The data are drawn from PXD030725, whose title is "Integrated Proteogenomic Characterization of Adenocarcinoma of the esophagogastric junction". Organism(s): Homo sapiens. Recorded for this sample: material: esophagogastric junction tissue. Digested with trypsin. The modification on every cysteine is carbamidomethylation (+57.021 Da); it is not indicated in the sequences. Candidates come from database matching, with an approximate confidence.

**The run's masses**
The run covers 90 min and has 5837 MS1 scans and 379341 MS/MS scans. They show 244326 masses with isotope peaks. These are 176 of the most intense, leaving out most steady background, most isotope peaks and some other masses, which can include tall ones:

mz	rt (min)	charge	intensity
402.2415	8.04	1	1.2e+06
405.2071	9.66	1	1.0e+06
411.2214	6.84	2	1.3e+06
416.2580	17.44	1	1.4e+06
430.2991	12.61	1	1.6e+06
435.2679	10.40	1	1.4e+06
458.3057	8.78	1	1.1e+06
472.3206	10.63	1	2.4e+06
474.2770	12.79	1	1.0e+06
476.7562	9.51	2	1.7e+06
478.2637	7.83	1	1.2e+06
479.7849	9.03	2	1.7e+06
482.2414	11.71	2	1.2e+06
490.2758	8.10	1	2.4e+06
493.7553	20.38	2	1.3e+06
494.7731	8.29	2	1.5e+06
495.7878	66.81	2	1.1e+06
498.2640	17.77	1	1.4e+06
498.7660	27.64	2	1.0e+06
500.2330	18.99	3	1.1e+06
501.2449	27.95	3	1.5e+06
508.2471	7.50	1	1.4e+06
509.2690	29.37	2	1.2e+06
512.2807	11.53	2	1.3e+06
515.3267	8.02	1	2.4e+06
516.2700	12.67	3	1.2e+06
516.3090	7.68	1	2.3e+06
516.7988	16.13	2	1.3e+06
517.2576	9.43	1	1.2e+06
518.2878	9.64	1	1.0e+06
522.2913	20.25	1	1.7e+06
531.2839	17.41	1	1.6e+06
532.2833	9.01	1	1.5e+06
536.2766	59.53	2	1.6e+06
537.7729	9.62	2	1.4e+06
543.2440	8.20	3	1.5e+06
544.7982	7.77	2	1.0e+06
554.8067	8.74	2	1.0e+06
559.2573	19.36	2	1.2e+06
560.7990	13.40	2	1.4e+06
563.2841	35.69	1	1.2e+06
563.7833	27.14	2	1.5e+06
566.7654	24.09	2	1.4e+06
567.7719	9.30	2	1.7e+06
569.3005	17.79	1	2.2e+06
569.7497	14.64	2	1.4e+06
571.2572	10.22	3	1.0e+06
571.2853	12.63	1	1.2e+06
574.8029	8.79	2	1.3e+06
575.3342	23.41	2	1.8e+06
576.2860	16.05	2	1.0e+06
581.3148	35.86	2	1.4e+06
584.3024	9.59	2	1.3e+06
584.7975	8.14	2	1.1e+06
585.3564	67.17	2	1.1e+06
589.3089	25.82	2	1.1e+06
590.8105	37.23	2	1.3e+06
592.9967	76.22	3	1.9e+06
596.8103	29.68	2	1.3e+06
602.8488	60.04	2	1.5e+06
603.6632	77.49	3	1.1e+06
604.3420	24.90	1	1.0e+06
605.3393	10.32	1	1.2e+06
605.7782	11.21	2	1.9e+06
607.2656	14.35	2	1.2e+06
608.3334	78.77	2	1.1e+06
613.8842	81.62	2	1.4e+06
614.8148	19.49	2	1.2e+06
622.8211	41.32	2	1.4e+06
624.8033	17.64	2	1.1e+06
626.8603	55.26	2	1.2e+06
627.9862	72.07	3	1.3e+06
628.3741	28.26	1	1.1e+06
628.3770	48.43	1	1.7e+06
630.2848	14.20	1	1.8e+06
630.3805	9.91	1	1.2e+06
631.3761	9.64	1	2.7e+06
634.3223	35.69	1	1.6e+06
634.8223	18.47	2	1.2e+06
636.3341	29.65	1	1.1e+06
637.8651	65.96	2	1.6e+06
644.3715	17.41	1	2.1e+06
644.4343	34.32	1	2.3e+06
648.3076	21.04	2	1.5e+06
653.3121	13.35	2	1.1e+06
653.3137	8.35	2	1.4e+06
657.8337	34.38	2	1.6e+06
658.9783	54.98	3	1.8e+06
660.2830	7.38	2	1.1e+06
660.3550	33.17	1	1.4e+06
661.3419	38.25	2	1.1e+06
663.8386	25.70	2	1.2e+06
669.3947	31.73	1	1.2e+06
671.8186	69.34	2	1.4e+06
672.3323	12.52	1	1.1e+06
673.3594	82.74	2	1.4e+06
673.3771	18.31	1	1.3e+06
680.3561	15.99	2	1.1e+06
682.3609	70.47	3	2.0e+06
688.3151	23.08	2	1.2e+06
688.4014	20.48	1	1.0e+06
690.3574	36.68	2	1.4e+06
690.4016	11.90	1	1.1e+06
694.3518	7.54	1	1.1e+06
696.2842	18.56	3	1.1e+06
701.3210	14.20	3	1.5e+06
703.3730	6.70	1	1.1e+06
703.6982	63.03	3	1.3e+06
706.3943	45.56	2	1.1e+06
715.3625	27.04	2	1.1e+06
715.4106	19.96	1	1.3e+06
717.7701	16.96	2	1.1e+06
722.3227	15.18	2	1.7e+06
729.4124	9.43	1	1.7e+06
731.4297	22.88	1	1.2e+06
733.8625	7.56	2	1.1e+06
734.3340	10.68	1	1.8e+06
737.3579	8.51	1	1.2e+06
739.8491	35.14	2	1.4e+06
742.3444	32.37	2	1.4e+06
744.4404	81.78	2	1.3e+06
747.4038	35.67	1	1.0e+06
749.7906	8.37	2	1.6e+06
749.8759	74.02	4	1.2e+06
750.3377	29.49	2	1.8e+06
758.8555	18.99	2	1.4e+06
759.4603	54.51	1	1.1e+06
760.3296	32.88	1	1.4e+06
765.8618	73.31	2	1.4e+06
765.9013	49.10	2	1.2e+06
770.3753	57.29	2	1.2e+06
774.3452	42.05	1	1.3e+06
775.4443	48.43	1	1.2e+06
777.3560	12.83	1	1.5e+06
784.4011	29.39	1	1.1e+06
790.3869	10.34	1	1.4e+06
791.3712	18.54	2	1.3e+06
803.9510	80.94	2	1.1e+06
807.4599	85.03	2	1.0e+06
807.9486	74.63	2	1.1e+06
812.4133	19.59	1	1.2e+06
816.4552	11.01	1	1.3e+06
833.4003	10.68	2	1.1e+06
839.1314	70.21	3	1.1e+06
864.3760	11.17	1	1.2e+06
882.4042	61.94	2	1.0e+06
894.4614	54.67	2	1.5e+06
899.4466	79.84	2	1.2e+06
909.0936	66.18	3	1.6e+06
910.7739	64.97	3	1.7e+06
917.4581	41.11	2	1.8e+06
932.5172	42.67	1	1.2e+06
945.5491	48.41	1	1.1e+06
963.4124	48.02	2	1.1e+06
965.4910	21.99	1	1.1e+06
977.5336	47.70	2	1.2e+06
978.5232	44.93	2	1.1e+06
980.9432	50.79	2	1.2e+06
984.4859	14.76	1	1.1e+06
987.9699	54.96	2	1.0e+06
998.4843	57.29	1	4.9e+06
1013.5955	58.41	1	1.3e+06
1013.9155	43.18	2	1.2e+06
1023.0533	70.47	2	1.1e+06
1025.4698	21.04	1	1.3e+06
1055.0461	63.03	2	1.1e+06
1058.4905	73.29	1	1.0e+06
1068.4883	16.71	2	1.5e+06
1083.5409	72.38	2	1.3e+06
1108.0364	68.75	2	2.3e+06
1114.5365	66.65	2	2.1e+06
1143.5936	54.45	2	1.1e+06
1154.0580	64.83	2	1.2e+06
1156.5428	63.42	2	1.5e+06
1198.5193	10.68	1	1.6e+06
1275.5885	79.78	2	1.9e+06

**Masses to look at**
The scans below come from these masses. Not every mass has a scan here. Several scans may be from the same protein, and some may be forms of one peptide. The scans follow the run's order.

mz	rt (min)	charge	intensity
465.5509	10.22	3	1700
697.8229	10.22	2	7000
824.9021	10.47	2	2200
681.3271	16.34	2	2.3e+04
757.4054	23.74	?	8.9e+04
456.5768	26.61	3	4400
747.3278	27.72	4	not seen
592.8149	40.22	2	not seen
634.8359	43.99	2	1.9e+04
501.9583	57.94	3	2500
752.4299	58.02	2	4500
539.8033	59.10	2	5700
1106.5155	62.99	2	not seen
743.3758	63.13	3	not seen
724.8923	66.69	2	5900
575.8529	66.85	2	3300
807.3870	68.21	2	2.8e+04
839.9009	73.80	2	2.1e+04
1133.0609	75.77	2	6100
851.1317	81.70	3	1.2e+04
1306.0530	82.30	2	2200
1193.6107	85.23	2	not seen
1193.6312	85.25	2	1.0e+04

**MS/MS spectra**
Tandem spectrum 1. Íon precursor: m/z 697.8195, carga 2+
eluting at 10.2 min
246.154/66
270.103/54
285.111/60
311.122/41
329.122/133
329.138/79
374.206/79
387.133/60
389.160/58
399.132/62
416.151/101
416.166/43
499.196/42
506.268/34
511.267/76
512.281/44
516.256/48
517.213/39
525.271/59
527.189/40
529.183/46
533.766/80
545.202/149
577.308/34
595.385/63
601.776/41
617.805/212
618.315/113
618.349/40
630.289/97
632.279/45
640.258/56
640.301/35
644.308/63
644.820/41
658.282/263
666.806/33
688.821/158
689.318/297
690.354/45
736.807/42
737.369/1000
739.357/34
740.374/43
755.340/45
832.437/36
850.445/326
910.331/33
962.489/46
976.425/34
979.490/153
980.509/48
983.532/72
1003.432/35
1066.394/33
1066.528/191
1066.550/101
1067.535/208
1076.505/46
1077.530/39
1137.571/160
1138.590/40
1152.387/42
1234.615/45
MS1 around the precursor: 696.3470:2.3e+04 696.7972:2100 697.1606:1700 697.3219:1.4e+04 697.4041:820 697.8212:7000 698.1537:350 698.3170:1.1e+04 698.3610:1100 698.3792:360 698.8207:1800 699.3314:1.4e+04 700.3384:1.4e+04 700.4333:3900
Ion assignments: 246.154 is y2, 511.267 is y4, 737.369 is y6, 850.445 is y7, 979.490 is y8, 1066.528 is y9, 533.766 is y9²⁺, 1137.571 is y10, 1234.615 is y11, 617.805 is y11²⁺, 329.122 is b3, 416.166 is b4, 545.202 is b5, 658.282 is b6, 755.340 is b7, 832.437 is y7-H2O, 311.122 is b3-H2O, 527.189 is b5-H2O, 1003.432 is b9-H2O, 601.776 is b11-H2O²⁺, 630.289 is a6, 688.821 is prec-H2O²⁺, 689.318 is prec-NH3²⁺, 1067.535 is y9 13C
Interpretation: CPASELPEHQAR
ID confidence: high, 99%
Other contenders: -
Protein: RAS protein activator like-3 (RASAL3, Q86YV0)

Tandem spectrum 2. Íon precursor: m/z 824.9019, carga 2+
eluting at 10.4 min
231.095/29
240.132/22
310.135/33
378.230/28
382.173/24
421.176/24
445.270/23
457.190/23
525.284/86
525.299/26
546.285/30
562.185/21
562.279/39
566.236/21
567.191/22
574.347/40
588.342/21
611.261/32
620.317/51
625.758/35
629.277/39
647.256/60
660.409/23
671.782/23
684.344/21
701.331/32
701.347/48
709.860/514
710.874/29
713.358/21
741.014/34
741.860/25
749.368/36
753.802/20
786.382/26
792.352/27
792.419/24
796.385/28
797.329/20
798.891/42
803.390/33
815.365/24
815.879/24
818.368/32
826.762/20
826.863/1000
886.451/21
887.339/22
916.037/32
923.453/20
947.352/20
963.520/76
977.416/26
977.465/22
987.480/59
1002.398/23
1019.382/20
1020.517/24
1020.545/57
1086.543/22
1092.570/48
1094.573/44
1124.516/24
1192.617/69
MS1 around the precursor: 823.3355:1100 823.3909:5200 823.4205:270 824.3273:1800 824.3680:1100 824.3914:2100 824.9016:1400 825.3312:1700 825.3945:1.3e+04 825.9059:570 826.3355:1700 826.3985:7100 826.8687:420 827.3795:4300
Ion assignments: 525.284 is y4, 963.520 is y8, 1020.545 is y9, 546.285 is y10²⁺, 1192.617 is y11, 709.860 is y13²⁺, 231.095 is b2, 457.190 is b4, 629.277 is b6, 1124.516 is b11, 701.347 is y13-NH3²⁺, 310.135 is b3-H2O, 611.261 is b6-H2O
Interpretation: TEPETAGPNQVHNVR
ID confidence: fairly high, 90%
Other contenders: -
Protein: RAS protein activator like-3 (RASAL3, Q86YV0)

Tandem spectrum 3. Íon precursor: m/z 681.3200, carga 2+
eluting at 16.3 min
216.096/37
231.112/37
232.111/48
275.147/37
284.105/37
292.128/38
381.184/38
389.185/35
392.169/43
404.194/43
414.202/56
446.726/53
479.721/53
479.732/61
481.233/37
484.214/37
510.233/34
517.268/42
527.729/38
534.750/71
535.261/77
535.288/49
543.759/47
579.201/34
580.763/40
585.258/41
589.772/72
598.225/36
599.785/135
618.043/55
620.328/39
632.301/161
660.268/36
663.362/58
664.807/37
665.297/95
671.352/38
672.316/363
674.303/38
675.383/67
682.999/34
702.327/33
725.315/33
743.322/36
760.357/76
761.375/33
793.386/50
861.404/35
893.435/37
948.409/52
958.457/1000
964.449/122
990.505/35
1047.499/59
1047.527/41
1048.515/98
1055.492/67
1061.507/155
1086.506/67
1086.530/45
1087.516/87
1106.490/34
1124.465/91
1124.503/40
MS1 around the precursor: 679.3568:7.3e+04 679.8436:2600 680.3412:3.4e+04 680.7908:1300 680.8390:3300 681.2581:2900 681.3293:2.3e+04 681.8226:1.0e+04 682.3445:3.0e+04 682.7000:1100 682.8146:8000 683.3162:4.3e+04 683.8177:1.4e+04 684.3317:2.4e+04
Ion assignments: 517.268 is y4, 632.301 is y5, 760.357 is y6, 861.404 is y7, 958.457 is y8, 479.732 is y8²⁺, 1086.506 is y9, 543.759 is y9²⁺, 404.194 is b3, 743.322 is y6-NH3, 534.750 is y9-H2O²⁺, 484.214 is b4-NH3, 585.258 is b5-NH3, 672.316 is prec-H2O²⁺, 1087.516 is y9 13C
Interpretation: QFQPTQDNVER
ID confidence: high, 99%
Other contenders: -
Protein: RAS protein activator like-3 (RASAL3, Q86YV0)

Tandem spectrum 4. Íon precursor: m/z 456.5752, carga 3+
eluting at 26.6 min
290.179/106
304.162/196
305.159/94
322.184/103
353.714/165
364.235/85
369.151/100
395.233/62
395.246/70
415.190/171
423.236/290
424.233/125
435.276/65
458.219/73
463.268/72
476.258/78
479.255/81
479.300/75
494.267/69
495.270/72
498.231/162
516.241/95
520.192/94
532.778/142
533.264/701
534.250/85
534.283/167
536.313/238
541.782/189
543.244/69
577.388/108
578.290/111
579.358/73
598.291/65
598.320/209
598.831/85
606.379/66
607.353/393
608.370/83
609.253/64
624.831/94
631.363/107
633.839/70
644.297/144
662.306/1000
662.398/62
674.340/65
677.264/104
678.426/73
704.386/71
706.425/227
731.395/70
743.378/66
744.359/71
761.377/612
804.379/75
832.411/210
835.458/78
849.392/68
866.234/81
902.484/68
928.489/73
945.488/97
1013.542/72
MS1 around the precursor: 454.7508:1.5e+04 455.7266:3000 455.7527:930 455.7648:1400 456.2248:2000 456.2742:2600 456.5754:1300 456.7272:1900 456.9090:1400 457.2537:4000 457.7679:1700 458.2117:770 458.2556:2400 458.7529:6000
Ion assignments: 304.162 is y2, 533.264 is y4, 662.306 is y5, 761.377 is y6, 832.411 is y7, 945.488 is y8, 541.782 is y9²⁺, 598.320 is y10²⁺, 633.839 is y11²⁺, 423.236 is b4, 536.313 is b5, 607.353 is b6, 706.425 is b7, 353.714 is b7²⁺, 835.458 is b8, 415.190 is y3-NH3, 516.241 is y4-NH3, 644.297 is y5-H2O, 743.378 is y6-H2O, 744.359 is y6-NH3, 532.778 is y9-H2O²⁺, 624.831 is y11-H2O²⁺, 579.358 is a6, 678.426 is a7, 322.184 is int ALH, 364.235 is int LHL, 458.219 is int VETQ
Interpretation: TALHLAVETQER
ID confidence: high, 99%
Other contenders: -
Protein: NF-kappa-B inhibitor epsilon (NFKBIE, O00221)

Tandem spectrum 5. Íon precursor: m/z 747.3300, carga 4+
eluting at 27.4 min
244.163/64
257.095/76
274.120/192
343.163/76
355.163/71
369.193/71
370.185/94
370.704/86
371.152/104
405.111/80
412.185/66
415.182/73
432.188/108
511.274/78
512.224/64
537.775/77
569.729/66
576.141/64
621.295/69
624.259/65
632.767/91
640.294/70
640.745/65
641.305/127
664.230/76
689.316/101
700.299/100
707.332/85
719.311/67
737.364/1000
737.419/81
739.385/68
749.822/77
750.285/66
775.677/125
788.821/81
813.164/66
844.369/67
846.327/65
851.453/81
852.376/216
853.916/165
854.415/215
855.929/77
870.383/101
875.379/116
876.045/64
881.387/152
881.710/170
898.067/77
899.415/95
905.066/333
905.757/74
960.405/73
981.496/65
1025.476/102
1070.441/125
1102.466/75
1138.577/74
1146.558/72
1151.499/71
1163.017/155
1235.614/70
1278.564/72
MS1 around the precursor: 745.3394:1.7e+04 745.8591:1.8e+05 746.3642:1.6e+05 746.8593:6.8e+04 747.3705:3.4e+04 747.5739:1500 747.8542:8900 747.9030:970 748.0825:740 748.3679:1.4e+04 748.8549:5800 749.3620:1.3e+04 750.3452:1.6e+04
Ion assignments: 511.274 is y4, 737.364 is y6, 369.193 is y6²⁺, 853.916 is y15²⁺, 1025.476 is y18²⁺, 1163.017 is y20²⁺, 775.677 is y20³⁺, 852.376 is y22³⁺, 881.387 is y23³⁺, 905.066 is y24³⁺, 274.120 is b2, 432.188 is b4, 689.316 is y12-NH3²⁺, 641.305 is int PSKCPA, 854.415 is y15²⁺ 13C
Interpretation: LCASTEDCEVDPSKCPASELPEHQAR
ID confidence: fairly high, 90%
Other contenders: -
Protein: RAS protein activator like-3 (RASAL3, Q86YV0)

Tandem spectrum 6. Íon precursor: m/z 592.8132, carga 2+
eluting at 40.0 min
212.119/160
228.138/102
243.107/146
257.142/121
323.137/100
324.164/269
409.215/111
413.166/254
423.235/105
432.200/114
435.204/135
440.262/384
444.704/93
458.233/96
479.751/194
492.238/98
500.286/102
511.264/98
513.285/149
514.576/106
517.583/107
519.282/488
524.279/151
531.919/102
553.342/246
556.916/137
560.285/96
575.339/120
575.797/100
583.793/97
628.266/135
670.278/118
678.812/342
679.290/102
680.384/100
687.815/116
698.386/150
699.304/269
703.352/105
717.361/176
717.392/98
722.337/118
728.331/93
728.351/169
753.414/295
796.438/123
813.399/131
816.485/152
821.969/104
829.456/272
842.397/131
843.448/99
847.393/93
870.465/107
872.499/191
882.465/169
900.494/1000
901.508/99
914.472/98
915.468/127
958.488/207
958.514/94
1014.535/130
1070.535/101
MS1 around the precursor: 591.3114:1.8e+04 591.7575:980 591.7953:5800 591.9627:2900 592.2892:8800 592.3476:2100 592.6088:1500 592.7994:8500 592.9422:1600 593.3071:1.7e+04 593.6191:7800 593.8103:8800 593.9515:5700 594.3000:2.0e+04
Ion assignments: 440.262 is y4, 553.342 is y5, 753.414 is y7, 900.494 is y8, 519.282 is y9²⁺, 432.200 is b3, 423.235 is y4-NH3, 257.142 is a2
Interpretation: FHFEALPPAR
ID confidence: high, 99%
Other contenders: -
Protein: RAS protein activator like-3 (RASAL3, Q86YV0)

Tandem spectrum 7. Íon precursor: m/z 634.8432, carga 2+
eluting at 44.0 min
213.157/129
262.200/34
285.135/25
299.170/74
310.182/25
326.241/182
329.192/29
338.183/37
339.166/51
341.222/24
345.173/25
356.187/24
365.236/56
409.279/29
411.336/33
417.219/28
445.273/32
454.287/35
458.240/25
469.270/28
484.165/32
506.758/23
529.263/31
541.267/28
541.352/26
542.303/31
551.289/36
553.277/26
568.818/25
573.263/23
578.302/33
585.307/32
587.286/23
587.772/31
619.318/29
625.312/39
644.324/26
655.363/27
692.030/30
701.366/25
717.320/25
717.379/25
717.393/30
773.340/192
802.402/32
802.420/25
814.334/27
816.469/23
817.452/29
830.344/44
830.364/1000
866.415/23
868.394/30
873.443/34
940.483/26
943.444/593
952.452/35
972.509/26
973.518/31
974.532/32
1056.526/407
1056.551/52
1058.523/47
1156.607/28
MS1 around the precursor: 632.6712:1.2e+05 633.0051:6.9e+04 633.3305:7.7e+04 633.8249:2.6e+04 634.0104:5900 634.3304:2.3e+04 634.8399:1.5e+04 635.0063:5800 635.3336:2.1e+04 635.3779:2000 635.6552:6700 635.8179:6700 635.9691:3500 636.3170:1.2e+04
Ion assignments: 329.192 is y3, 458.240 is y4, 587.286 is y5, 773.340 is y7, 830.364 is y8, 943.444 is y9, 1056.526 is y10, 578.302 is y11²⁺, 213.157 is b2, 326.241 is b3, 940.483 is b9
Interpretation: LVLLGGEEEGPR
ID confidence: high, 99%
Other contenders: -
Protein: RAS protein activator like-3 (RASAL3, Q86YV0)
Further peaks fit a co-eluting peptide: GLQVALEEFHK/2 at m/z 635.84, with 299.170 is b3, 802.402 is y6, 873.443 is y7, 972.509 is y8

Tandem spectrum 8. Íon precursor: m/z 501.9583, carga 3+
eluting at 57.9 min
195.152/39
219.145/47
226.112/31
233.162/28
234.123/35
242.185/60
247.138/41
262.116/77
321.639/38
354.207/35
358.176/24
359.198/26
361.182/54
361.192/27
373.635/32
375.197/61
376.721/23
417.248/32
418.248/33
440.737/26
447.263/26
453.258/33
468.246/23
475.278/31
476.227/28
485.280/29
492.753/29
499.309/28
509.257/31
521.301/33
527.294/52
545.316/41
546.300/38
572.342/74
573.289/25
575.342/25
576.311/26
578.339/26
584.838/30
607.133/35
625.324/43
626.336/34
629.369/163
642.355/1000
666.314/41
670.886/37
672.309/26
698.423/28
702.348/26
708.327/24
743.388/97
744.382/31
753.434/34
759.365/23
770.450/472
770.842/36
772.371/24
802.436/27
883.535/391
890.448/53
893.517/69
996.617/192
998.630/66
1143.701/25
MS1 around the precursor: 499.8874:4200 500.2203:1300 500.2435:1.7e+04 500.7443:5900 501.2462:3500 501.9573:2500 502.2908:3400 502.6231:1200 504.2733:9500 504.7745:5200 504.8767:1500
Ion assignments: 417.248 is y3, 642.355 is y5, 770.450 is y6, 883.535 is y7, 996.617 is y8, 1143.701 is y9, 572.342 is y9²⁺, 629.369 is y10²⁺, 361.192 is b3, 527.294 is y4-H2O, 625.324 is y5-NH3, 753.434 is y6-NH3, 376.721 is y6-H2O²⁺, 234.123 is int NF-CO, 242.185 is int LK, 262.116 is int NF, 468.246 is int PQLE
Interpretation: FVNFILKPQLER
ID confidence: high, 99%
Other contenders: -
Protein: Single Ig IL-1-related receptor (SIGIRR, Q6IA17)

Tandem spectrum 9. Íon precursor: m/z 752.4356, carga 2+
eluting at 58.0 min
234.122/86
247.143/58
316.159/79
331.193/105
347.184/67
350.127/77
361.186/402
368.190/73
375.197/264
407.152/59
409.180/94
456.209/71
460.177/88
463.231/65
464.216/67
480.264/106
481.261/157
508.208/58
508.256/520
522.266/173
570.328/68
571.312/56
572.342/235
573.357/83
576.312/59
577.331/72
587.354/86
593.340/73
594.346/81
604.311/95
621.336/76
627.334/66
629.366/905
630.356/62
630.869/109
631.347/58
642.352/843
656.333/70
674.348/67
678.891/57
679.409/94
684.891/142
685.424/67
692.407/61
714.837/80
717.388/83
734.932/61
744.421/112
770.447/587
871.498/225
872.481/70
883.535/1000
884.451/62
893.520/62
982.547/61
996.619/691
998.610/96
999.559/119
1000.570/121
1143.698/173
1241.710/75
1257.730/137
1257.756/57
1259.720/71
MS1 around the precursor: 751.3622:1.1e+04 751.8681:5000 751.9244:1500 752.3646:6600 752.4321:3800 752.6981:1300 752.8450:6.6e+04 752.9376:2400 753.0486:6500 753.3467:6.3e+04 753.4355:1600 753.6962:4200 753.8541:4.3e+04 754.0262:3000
Same neutral mass as scan 8, in a different charge state and at about the same time. Recurring here: that scan's b3, y5, y6, y7, y8, y9, y9²⁺ and y10²⁺.
Ion assignments: 642.352 is y5, 770.447 is y6, 883.535 is y7, 996.619 is y8, 1143.698 is y9, 572.342 is y9²⁺, 1257.730 is y10, 629.366 is y10²⁺, 678.891 is y11²⁺, 247.143 is b2, 361.186 is b3, 508.256 is b4, 621.336 is b5, 604.311 is b5-NH3, 717.388 is b6-NH3, 593.340 is a5
Interpretation: FVNFILKPQLER
ID confidence: high, 99%
Other contenders: -
Protein: Single Ig IL-1-related receptor (SIGIRR, Q6IA17)

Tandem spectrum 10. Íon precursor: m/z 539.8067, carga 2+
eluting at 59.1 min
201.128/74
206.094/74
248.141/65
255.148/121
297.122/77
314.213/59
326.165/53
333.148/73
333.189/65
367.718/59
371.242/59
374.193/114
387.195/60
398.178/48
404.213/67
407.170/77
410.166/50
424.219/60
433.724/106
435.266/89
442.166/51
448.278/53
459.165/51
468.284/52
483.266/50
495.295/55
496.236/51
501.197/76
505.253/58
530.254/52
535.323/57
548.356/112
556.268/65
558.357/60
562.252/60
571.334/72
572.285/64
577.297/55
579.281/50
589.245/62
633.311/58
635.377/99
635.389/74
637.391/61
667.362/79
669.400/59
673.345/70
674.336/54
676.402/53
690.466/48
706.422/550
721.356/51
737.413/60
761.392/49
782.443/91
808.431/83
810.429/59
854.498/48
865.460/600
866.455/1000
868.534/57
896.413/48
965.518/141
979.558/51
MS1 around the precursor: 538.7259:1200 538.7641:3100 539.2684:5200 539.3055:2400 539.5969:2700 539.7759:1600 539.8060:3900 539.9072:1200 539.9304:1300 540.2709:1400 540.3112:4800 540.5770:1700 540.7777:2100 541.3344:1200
Ion assignments: 435.266 is y3, 548.356 is y4, 635.389 is y5, 706.422 is y6, 866.455 is y7, 433.724 is y7²⁺, 965.518 is y8, 483.266 is y8²⁺
Interpretation: LVCASLFLR
ID confidence: high, 99%
Other contenders: -
Protein: RAS protein activator like-3 (RASAL3, Q86YV0)

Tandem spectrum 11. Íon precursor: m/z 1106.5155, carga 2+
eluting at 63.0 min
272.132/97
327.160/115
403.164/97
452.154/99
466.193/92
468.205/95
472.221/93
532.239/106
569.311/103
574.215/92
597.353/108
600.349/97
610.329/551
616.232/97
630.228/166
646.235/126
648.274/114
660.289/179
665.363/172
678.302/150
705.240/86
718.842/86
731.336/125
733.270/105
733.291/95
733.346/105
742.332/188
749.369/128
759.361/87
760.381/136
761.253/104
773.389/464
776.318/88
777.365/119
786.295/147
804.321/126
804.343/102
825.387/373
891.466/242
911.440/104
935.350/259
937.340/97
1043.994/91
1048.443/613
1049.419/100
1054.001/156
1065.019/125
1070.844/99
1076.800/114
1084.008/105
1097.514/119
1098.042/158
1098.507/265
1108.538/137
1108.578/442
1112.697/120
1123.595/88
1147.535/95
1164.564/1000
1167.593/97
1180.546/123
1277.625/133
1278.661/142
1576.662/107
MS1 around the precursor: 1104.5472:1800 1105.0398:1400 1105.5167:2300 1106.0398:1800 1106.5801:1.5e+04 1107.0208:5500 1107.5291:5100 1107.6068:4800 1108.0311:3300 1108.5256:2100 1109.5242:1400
Ion assignments: 665.363 is y5, 825.387 is y6, 1164.564 is y9, 733.291 is b7, 804.321 is b8, 935.350 is b9, 1048.443 is b10, 1147.535 is y9-NH3, 786.295 is b8-H2O, 1097.514 is prec-H2O²⁺, 403.164 is int LEC
Interpretation: VGECEASAMLPLECQYLNK
ID confidence: fairly high, 90%
Other contenders: -
Protein: Negative elongation factor A (NELFA, Q9H3P2)

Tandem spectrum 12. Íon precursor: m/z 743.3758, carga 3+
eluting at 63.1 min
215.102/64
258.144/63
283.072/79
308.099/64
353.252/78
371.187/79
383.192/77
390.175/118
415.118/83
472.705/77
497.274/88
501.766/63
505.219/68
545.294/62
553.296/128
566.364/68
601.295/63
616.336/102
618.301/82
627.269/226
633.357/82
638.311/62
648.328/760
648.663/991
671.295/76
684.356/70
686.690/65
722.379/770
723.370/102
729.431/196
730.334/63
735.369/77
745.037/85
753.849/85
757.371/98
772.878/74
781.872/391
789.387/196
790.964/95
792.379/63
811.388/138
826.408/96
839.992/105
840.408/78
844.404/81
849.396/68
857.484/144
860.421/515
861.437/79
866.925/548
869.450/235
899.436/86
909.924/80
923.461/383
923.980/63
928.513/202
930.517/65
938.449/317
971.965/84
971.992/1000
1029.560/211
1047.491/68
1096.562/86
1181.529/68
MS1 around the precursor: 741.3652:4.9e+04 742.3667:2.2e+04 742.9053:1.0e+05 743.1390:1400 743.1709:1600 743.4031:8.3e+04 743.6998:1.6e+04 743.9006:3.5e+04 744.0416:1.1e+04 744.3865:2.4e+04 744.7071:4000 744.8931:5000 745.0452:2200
Ion assignments: 781.872 is y13²⁺, 866.925 is y15²⁺, 923.461 is y16²⁺, 971.992 is y17²⁺, 648.328 is y17³⁺, 383.192 is b4, 553.296 is b6, 258.144 is a3, 648.663 is y17³⁺ 13C
Interpretation: DGLPLGIGGHYSLHEYSWVK
ID confidence: fairly high, 90%
Other contenders: -
Protein: Single Ig IL-1-related receptor (SIGIRR, Q6IA17)
Further peaks fit a co-eluting peptide: VDQLTAQLADLAAR/2 at m/z 742.91, with 215.102 is b2, 616.336 is y6, 857.484 is y8, 928.513 is y9, 1029.560 is y10

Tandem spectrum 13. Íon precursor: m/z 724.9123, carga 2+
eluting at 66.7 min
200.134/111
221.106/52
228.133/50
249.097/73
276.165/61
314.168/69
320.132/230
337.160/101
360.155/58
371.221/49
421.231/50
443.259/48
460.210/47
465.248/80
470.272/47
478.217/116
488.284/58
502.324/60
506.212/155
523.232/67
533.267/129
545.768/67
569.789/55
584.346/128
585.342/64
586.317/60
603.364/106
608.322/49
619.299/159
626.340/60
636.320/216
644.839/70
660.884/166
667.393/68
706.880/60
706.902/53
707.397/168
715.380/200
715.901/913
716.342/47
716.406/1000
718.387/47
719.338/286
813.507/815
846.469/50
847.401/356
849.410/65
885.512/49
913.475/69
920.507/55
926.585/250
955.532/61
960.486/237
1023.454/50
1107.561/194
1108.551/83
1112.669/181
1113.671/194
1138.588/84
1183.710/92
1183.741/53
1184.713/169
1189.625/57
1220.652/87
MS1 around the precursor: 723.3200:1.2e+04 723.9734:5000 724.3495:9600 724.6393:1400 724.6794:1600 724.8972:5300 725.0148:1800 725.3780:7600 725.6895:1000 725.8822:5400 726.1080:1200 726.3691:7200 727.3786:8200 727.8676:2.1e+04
Ion assignments: 502.324 is y4, 603.364 is y5, 813.507 is y7, 926.585 is y8, 1112.669 is y9, 1183.710 is y10, 660.884 is y11²⁺, 337.160 is b3, 523.232 is b4, 636.320 is b5, 846.469 is b7, 1189.625 is b10, 371.221 is y3-H2O, 249.097 is b2-NH3, 320.132 is b3-NH3, 506.212 is b4-NH3, 619.299 is b5-NH3, 715.380 is b6-H2O, 716.342 is b6-NH3, 465.248 is b8-H2O²⁺, 586.317 is b10-H2O²⁺, 715.901 is prec-H2O²⁺, 716.406 is prec-NH3²⁺, 1113.671 is y9 13C
Interpretation: QHAWLPLTIEIK
ID confidence: high, 99%
Other contenders: -
Protein: T-cell leukemia/lymphoma protein 1A (TCL1A, P56279)
Further peaks fit a co-eluting peptide: QVLFLQWQETR/2 at m/z 724.39, with 228.133 is b2, 276.165 is y2, 488.284 is b4, 533.267 is y4, 719.338 is y5, 847.401 is y6, 960.486 is y7

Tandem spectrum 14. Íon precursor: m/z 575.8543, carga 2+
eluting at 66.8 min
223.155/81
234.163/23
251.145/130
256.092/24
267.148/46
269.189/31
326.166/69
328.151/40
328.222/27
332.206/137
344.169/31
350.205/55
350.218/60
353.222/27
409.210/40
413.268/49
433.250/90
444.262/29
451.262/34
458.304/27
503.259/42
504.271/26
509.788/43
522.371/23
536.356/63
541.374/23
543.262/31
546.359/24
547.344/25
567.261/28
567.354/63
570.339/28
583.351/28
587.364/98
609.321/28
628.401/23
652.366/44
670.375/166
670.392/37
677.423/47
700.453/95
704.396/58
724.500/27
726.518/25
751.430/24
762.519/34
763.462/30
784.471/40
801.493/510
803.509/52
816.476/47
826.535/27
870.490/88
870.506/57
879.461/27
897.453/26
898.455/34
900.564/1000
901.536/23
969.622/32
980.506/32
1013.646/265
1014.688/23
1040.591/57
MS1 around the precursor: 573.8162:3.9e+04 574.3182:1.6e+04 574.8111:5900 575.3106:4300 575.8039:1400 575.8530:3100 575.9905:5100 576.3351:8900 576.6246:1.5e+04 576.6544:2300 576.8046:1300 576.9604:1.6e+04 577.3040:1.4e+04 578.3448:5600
Ion assignments: 587.364 is y4, 700.453 is y5, 801.493 is y6, 900.564 is y7, 1013.646 is y8, 251.145 is b2, 350.218 is b3, 451.262 is b4, 677.423 is b6, 344.169 is y2-NH3, 570.339 is y4-NH3, 784.471 is y6-NH3, 332.206 is b3-H2O, 433.250 is b4-H2O, 223.155 is a2, 567.354 is prec-NH3²⁺, 328.222 is int TLL
Interpretation: HLVTLLLWR
ID confidence: high, 99%
Other contenders: -
Protein: Single Ig IL-1-related receptor (SIGIRR, Q6IA17)

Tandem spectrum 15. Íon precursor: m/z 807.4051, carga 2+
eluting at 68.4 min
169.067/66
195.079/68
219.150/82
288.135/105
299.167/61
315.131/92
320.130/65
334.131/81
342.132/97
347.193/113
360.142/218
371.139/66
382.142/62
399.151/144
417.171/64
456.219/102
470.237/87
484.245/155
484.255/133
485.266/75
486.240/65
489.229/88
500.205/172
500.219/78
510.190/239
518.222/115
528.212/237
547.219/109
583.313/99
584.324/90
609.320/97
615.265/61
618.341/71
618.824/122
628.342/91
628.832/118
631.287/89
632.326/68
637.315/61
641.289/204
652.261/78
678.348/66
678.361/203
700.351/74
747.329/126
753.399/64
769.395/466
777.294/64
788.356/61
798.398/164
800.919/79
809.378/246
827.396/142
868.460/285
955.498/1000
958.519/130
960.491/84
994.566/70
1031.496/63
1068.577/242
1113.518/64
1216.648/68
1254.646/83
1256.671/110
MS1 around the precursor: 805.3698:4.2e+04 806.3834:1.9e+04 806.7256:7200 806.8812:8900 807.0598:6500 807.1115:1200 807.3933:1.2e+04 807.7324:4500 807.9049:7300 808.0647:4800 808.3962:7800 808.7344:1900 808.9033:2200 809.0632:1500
Ion assignments: 347.193 is y3, 484.255 is y4, 583.313 is y5, 769.395 is y6, 868.460 is y7, 955.498 is y8, 1068.577 is y9, 1254.646 is y10, 678.361 is y11²⁺, 360.142 is b3, 1031.496 is b8, 618.824 is y10-H2O²⁺, 342.132 is b3-H2O, 528.212 is b4-H2O, 641.289 is b5-H2O, 827.396 is b7-H2O, 798.398 is prec-H2O²⁺, 288.135 is int TW
Interpretation: EETWLSVWVHEAK
ID confidence: high, 99%
Other contenders: -
Protein: RAS protein activator like-3 (RASAL3, Q86YV0)

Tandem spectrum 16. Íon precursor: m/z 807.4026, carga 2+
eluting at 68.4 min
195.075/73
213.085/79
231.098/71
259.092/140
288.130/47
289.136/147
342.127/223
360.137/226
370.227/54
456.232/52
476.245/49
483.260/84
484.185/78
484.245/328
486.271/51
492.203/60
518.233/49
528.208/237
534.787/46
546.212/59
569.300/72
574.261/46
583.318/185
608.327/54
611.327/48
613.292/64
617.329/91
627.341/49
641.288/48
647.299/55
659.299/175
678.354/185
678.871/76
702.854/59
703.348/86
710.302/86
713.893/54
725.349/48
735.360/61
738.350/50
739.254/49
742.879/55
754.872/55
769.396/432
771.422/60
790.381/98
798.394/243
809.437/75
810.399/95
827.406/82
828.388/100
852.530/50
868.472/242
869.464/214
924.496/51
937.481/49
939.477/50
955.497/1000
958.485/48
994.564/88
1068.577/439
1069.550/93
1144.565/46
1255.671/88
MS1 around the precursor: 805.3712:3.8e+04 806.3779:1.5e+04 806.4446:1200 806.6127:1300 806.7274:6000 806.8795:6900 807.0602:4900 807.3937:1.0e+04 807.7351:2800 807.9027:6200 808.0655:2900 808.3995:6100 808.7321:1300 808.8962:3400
Same precursor as scan 15 and at about the same time. Recurring here: scan 15's b3, y4, y5, y6, y7, y8, y9 and y11²⁺.
Ion assignments: 484.245 is y4, 583.318 is y5, 769.396 is y6, 868.472 is y7, 955.497 is y8, 1068.577 is y9, 534.787 is y9²⁺, 678.354 is y11²⁺, 742.879 is y12²⁺, 259.092 is b2, 360.137 is b3, 546.212 is b4, 659.299 is b5, 937.481 is y8-H2O, 342.127 is b3-H2O, 528.208 is b4-H2O, 641.288 is b5-H2O, 725.349 is b12-H2O²⁺, 231.098 is a2, 798.394 is prec-H2O²⁺, 486.271 is int WLSV
Interpretation: EETWLSVWVHEAK
ID confidence: high, 99%
Other contenders: -
Protein: RAS protein activator like-3 (RASAL3, Q86YV0)

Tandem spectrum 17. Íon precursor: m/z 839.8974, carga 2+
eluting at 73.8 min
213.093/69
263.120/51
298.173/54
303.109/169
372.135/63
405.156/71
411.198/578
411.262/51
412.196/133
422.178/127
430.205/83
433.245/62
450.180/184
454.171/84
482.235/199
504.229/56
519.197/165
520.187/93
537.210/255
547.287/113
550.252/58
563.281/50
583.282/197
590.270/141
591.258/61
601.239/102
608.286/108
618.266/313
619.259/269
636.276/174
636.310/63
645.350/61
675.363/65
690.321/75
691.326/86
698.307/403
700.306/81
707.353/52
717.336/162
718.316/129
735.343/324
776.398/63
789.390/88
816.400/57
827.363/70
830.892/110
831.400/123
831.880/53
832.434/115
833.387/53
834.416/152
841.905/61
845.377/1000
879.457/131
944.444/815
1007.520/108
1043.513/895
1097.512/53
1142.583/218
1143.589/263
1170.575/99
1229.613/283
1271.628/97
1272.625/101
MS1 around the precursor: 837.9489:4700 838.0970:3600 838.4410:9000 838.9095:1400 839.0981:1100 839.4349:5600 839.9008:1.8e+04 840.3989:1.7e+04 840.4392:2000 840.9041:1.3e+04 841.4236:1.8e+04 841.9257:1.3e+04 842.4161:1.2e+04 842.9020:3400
Ion assignments: 411.198 is y4, 482.235 is y5, 583.282 is y6, 698.307 is y7, 845.377 is y8, 944.444 is y9, 1043.513 is y10, 1142.583 is y11, 1229.613 is y12, 303.109 is b3, 450.180 is b4, 537.210 is b5, 636.276 is b6, 735.343 is b7, 834.416 is b8, 827.363 is y8-H2O, 519.197 is b5-H2O, 520.187 is b5-NH3, 618.266 is b6-H2O, 619.259 is b6-NH3, 717.336 is b7-H2O, 718.316 is b7-NH3, 816.400 is b8-H2O, 608.286 is a6, 707.353 is a7, 830.892 is prec-H2O²⁺, 433.245 is int FSVV, 831.400 is prec-H2O²⁺ 13C, 1143.589 is y11 13C
Interpretation: GMNFSVVVFDTAPTGH
ID confidence: high, 99%
Other contenders: -
Protein: ATPase GET3 (GET3, O43681)

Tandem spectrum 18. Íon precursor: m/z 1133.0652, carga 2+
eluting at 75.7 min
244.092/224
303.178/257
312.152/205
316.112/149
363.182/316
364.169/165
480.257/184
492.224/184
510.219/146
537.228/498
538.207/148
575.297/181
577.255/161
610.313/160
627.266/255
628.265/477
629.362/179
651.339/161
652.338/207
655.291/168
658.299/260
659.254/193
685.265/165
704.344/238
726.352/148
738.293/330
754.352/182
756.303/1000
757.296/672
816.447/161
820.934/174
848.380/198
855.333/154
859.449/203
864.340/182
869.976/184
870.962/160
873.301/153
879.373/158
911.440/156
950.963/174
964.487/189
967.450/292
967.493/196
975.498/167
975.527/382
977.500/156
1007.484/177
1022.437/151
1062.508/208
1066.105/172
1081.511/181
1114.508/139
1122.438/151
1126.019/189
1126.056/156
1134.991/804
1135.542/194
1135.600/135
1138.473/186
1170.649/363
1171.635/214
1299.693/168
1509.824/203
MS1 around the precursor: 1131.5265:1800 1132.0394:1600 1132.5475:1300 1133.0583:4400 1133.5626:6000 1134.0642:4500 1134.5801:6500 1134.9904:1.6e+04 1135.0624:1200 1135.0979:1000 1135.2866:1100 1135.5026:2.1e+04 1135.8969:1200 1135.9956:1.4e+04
Ion assignments: 303.178 is y2, 859.449 is y7, 1170.649 is y10, 1299.693 is y11, 1509.824 is y13, 975.498 is y17²⁺, 316.112 is b3, 627.266 is b6, 756.303 is b7, 738.293 is b7-H2O, 312.152 is int PDV
Interpretation: EDAPDVEPLEPTLSNIIEQR
ID confidence: medium, 70%
Other contenders: -
Protein: ATPase GET3 (GET3, O43681), if the peptide is right

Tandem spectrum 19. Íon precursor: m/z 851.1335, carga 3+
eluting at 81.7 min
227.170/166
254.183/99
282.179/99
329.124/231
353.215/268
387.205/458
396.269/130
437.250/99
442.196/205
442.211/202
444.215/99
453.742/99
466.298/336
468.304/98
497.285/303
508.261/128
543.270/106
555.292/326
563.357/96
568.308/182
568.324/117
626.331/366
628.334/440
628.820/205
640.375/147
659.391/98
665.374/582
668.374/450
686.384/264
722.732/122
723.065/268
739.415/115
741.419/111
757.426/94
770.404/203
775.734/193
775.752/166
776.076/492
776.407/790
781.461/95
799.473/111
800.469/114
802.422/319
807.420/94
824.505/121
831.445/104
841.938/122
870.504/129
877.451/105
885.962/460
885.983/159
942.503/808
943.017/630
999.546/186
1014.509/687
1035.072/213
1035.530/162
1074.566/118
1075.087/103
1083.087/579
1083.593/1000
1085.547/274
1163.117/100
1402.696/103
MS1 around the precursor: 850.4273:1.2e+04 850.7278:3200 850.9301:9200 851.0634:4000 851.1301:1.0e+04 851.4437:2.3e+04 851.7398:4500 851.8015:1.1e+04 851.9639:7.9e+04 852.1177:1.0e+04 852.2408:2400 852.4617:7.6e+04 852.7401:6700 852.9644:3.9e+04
Ion assignments: 497.285 is y5, 568.324 is y6, 665.374 is y7, 802.422 is y8, 1014.509 is y10, 1085.547 is y11, 543.270 is y11²⁺, 628.334 is y13²⁺, 1402.696 is y14, 885.962 is y18²⁺, 942.503 is y19²⁺, 1083.087 is y22²⁺, 1163.117 is y23²⁺, 387.205 is b3, 555.292 is b5, 668.374 is b6, 781.461 is b7, 841.938 is y17-NH3²⁺, 877.451 is y18-NH3²⁺, 1074.566 is y22-NH3²⁺, 282.179 is int PAI, 329.124 is int CPA, 442.211 is int LCPA, 466.298 is int PAILA, 563.357 is int PAILAP, 1083.593 is y22²⁺ 13C
Interpretation: LLCPAILAPSLFGLAPDHPAPGPAR
ID confidence: high, 99%
Other contenders: -
Protein: RAS protein activator like-3 (RASAL3, Q86YV0)

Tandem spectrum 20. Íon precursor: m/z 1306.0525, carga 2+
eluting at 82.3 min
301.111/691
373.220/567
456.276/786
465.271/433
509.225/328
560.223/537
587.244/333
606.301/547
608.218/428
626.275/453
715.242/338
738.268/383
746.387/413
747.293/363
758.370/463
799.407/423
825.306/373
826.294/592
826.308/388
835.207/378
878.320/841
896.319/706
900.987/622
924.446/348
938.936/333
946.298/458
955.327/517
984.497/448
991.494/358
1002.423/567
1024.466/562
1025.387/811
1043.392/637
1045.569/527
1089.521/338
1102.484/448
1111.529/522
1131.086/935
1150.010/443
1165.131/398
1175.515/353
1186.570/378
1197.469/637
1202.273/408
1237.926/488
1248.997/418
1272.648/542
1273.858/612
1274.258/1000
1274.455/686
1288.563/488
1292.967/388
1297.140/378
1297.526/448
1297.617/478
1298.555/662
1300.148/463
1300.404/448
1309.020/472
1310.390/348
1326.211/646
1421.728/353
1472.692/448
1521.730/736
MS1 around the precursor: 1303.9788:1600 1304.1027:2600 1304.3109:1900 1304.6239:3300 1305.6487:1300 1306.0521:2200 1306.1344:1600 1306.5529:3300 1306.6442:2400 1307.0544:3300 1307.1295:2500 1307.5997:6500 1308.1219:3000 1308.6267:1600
Ion assignments: 738.268 is b6, 825.306 is b7, 896.319 is b8, 1043.392 is b9, 1197.469 is b11, 1002.423 is y18-NH3²⁺, 1102.484 is y20-NH3²⁺, 878.320 is b8-H2O, 1025.387 is b9-H2O, 1297.526 is prec-NH3²⁺, 826.308 is b7 13C
Interpretation: MMQEAM[Oxidation]SAFPGIDEAMSYAEVMR
ID confidence: very low, 35%
Other contenders: M[Oxidation]MQEAMSAFPGIDEAMSYAEVMR, very low, 10%; MM[Oxidation]QEAMSAFPGIDEAMSYAEVMR, very low, 10%
The peaks do not settle the modification site.
Protein: ATPase GET3 (GET3, O43681), if the peptide is right

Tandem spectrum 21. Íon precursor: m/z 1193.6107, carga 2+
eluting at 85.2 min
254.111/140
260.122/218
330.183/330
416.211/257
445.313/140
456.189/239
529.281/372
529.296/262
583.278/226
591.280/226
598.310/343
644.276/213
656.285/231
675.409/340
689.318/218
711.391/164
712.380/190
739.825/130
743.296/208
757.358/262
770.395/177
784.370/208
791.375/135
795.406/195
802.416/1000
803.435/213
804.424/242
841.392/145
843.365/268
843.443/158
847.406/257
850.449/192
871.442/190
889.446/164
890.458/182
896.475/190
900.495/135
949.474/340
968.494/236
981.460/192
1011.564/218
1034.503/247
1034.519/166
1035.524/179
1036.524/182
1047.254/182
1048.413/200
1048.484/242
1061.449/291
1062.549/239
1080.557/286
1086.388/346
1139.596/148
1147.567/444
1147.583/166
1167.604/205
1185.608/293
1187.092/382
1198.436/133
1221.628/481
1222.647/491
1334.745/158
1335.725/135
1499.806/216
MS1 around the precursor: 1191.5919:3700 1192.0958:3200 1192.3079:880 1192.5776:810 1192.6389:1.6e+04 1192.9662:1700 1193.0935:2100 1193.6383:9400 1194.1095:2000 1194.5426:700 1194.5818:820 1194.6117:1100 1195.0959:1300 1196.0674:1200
Ion assignments: 583.278 is y5, 896.475 is y8, 1221.628 is y11, 1334.745 is y12, 416.211 is b5, 529.296 is b6, 689.318 is b7, 802.416 is b8, 889.446 is b9, 1062.549 is y19-NH3²⁺, 871.442 is b9-H2O, 1034.503 is b10-H2O, 1147.583 is b11-H2O
Interpretation: ASSAVLCLSYLPDILVTGTYDK
ID confidence: fairly high, 90%
Other contenders: -
Protein: F-box/WD repeat-containing protein 9 (FBXW9, Q5XUX1)

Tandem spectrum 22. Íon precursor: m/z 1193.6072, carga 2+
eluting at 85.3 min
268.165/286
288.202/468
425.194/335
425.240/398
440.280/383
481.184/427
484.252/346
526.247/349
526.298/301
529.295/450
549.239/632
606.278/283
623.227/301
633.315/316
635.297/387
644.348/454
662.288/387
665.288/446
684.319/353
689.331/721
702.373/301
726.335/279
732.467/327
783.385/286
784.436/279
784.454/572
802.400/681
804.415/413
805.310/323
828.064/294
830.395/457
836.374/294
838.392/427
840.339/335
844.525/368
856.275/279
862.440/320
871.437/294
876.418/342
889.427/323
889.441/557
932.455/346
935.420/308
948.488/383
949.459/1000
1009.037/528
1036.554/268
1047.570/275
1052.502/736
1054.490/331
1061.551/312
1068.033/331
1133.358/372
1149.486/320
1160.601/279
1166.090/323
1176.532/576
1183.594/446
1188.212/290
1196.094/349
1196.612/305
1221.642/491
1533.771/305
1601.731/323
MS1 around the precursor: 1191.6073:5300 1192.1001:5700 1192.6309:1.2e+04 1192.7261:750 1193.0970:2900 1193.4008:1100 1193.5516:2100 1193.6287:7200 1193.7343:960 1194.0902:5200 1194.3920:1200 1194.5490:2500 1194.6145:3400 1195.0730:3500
The same precursor as scan 21 and at about the same time. Shared peaks include that scan's b6, b7, b8, b9 and y11.
Ion assignments: 526.247 is y4, 684.319 is y6, 783.385 is y7, 1221.642 is y11, 529.295 is b6, 689.331 is b7, 802.400 is b8, 889.441 is b9, 1052.502 is b10, 871.437 is b9-H2O
Interpretation: ASSAVLCLSYLPDILVTGTYDK
ID confidence: fairly high, 90%
Other contenders: -
Protein: F-box/WD repeat-containing protein 9 (FBXW9, Q5XUX1)

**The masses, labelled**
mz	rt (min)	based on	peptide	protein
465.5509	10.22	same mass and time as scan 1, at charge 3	CPASELPEHQAR	RASAL3
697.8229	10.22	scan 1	CPASELPEHQAR	RASAL3
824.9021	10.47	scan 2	TEPETAGPNQVHNVR	RASAL3
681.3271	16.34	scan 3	QFQPTQDNVER	RASAL3
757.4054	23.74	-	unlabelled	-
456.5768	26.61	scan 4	TALHLAVETQER	NFKBIE
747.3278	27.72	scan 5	LCASTEDCEVDPSKCPASELPEHQAR	RASAL3
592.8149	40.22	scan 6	FHFEALPPAR	RASAL3
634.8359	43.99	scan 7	LVLLGGEEEGPR	RASAL3
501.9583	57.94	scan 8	FVNFILKPQLER	SIGIRR
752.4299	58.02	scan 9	FVNFILKPQLER	SIGIRR
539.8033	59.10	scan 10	LVCASLFLR	RASAL3
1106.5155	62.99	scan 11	VGECEASAMLPLECQYLNK	NELFA
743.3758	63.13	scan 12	DGLPLGIGGHYSLHEYSWVK	SIGIRR
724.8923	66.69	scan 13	QHAWLPLTIEIK	TCL1A
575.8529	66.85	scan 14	HLVTLLLWR	SIGIRR
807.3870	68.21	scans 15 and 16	EETWLSVWVHEAK	RASAL3
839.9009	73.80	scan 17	GMNFSVVVFDTAPTGH	GET3
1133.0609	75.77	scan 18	EDAPDVEPLEPTLSNIIEQR (uncertain)	GET3, if the peptide is right
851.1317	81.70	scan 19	LLCPAILAPSLFGLAPDHPAPGPAR	RASAL3
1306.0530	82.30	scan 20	MMQEAM[Oxidation]SAFPGIDEAMSYAEVMR (only a guess)	GET3, if the peptide is right
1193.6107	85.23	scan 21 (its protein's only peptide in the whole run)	ASSAVLCLSYLPDILVTGTYDK	FBXW9 (rests on one peptide)
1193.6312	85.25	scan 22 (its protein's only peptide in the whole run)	ASSAVLCLSYLPDILVTGTYDK	FBXW9 (rests on one peptide)

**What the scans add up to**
- Scans 1, 2, 3, 5, 6, 7, 10, 15, 16 and 19: 9 peptides of RAS protein activator like-3 (RASAL3, Q86YV0). These scans cover residues 147-158, 188-202, 291-314, 355-364, 532-557 and 603-636 of its 1011 residues.
- Scans 8, 9, 12 and 14: 3 peptides of Single Ig IL-1-related receptor (SIGIRR, Q6IA17). These scans cover residues 52-71, 180-191 and 281-289 of its 410 residues.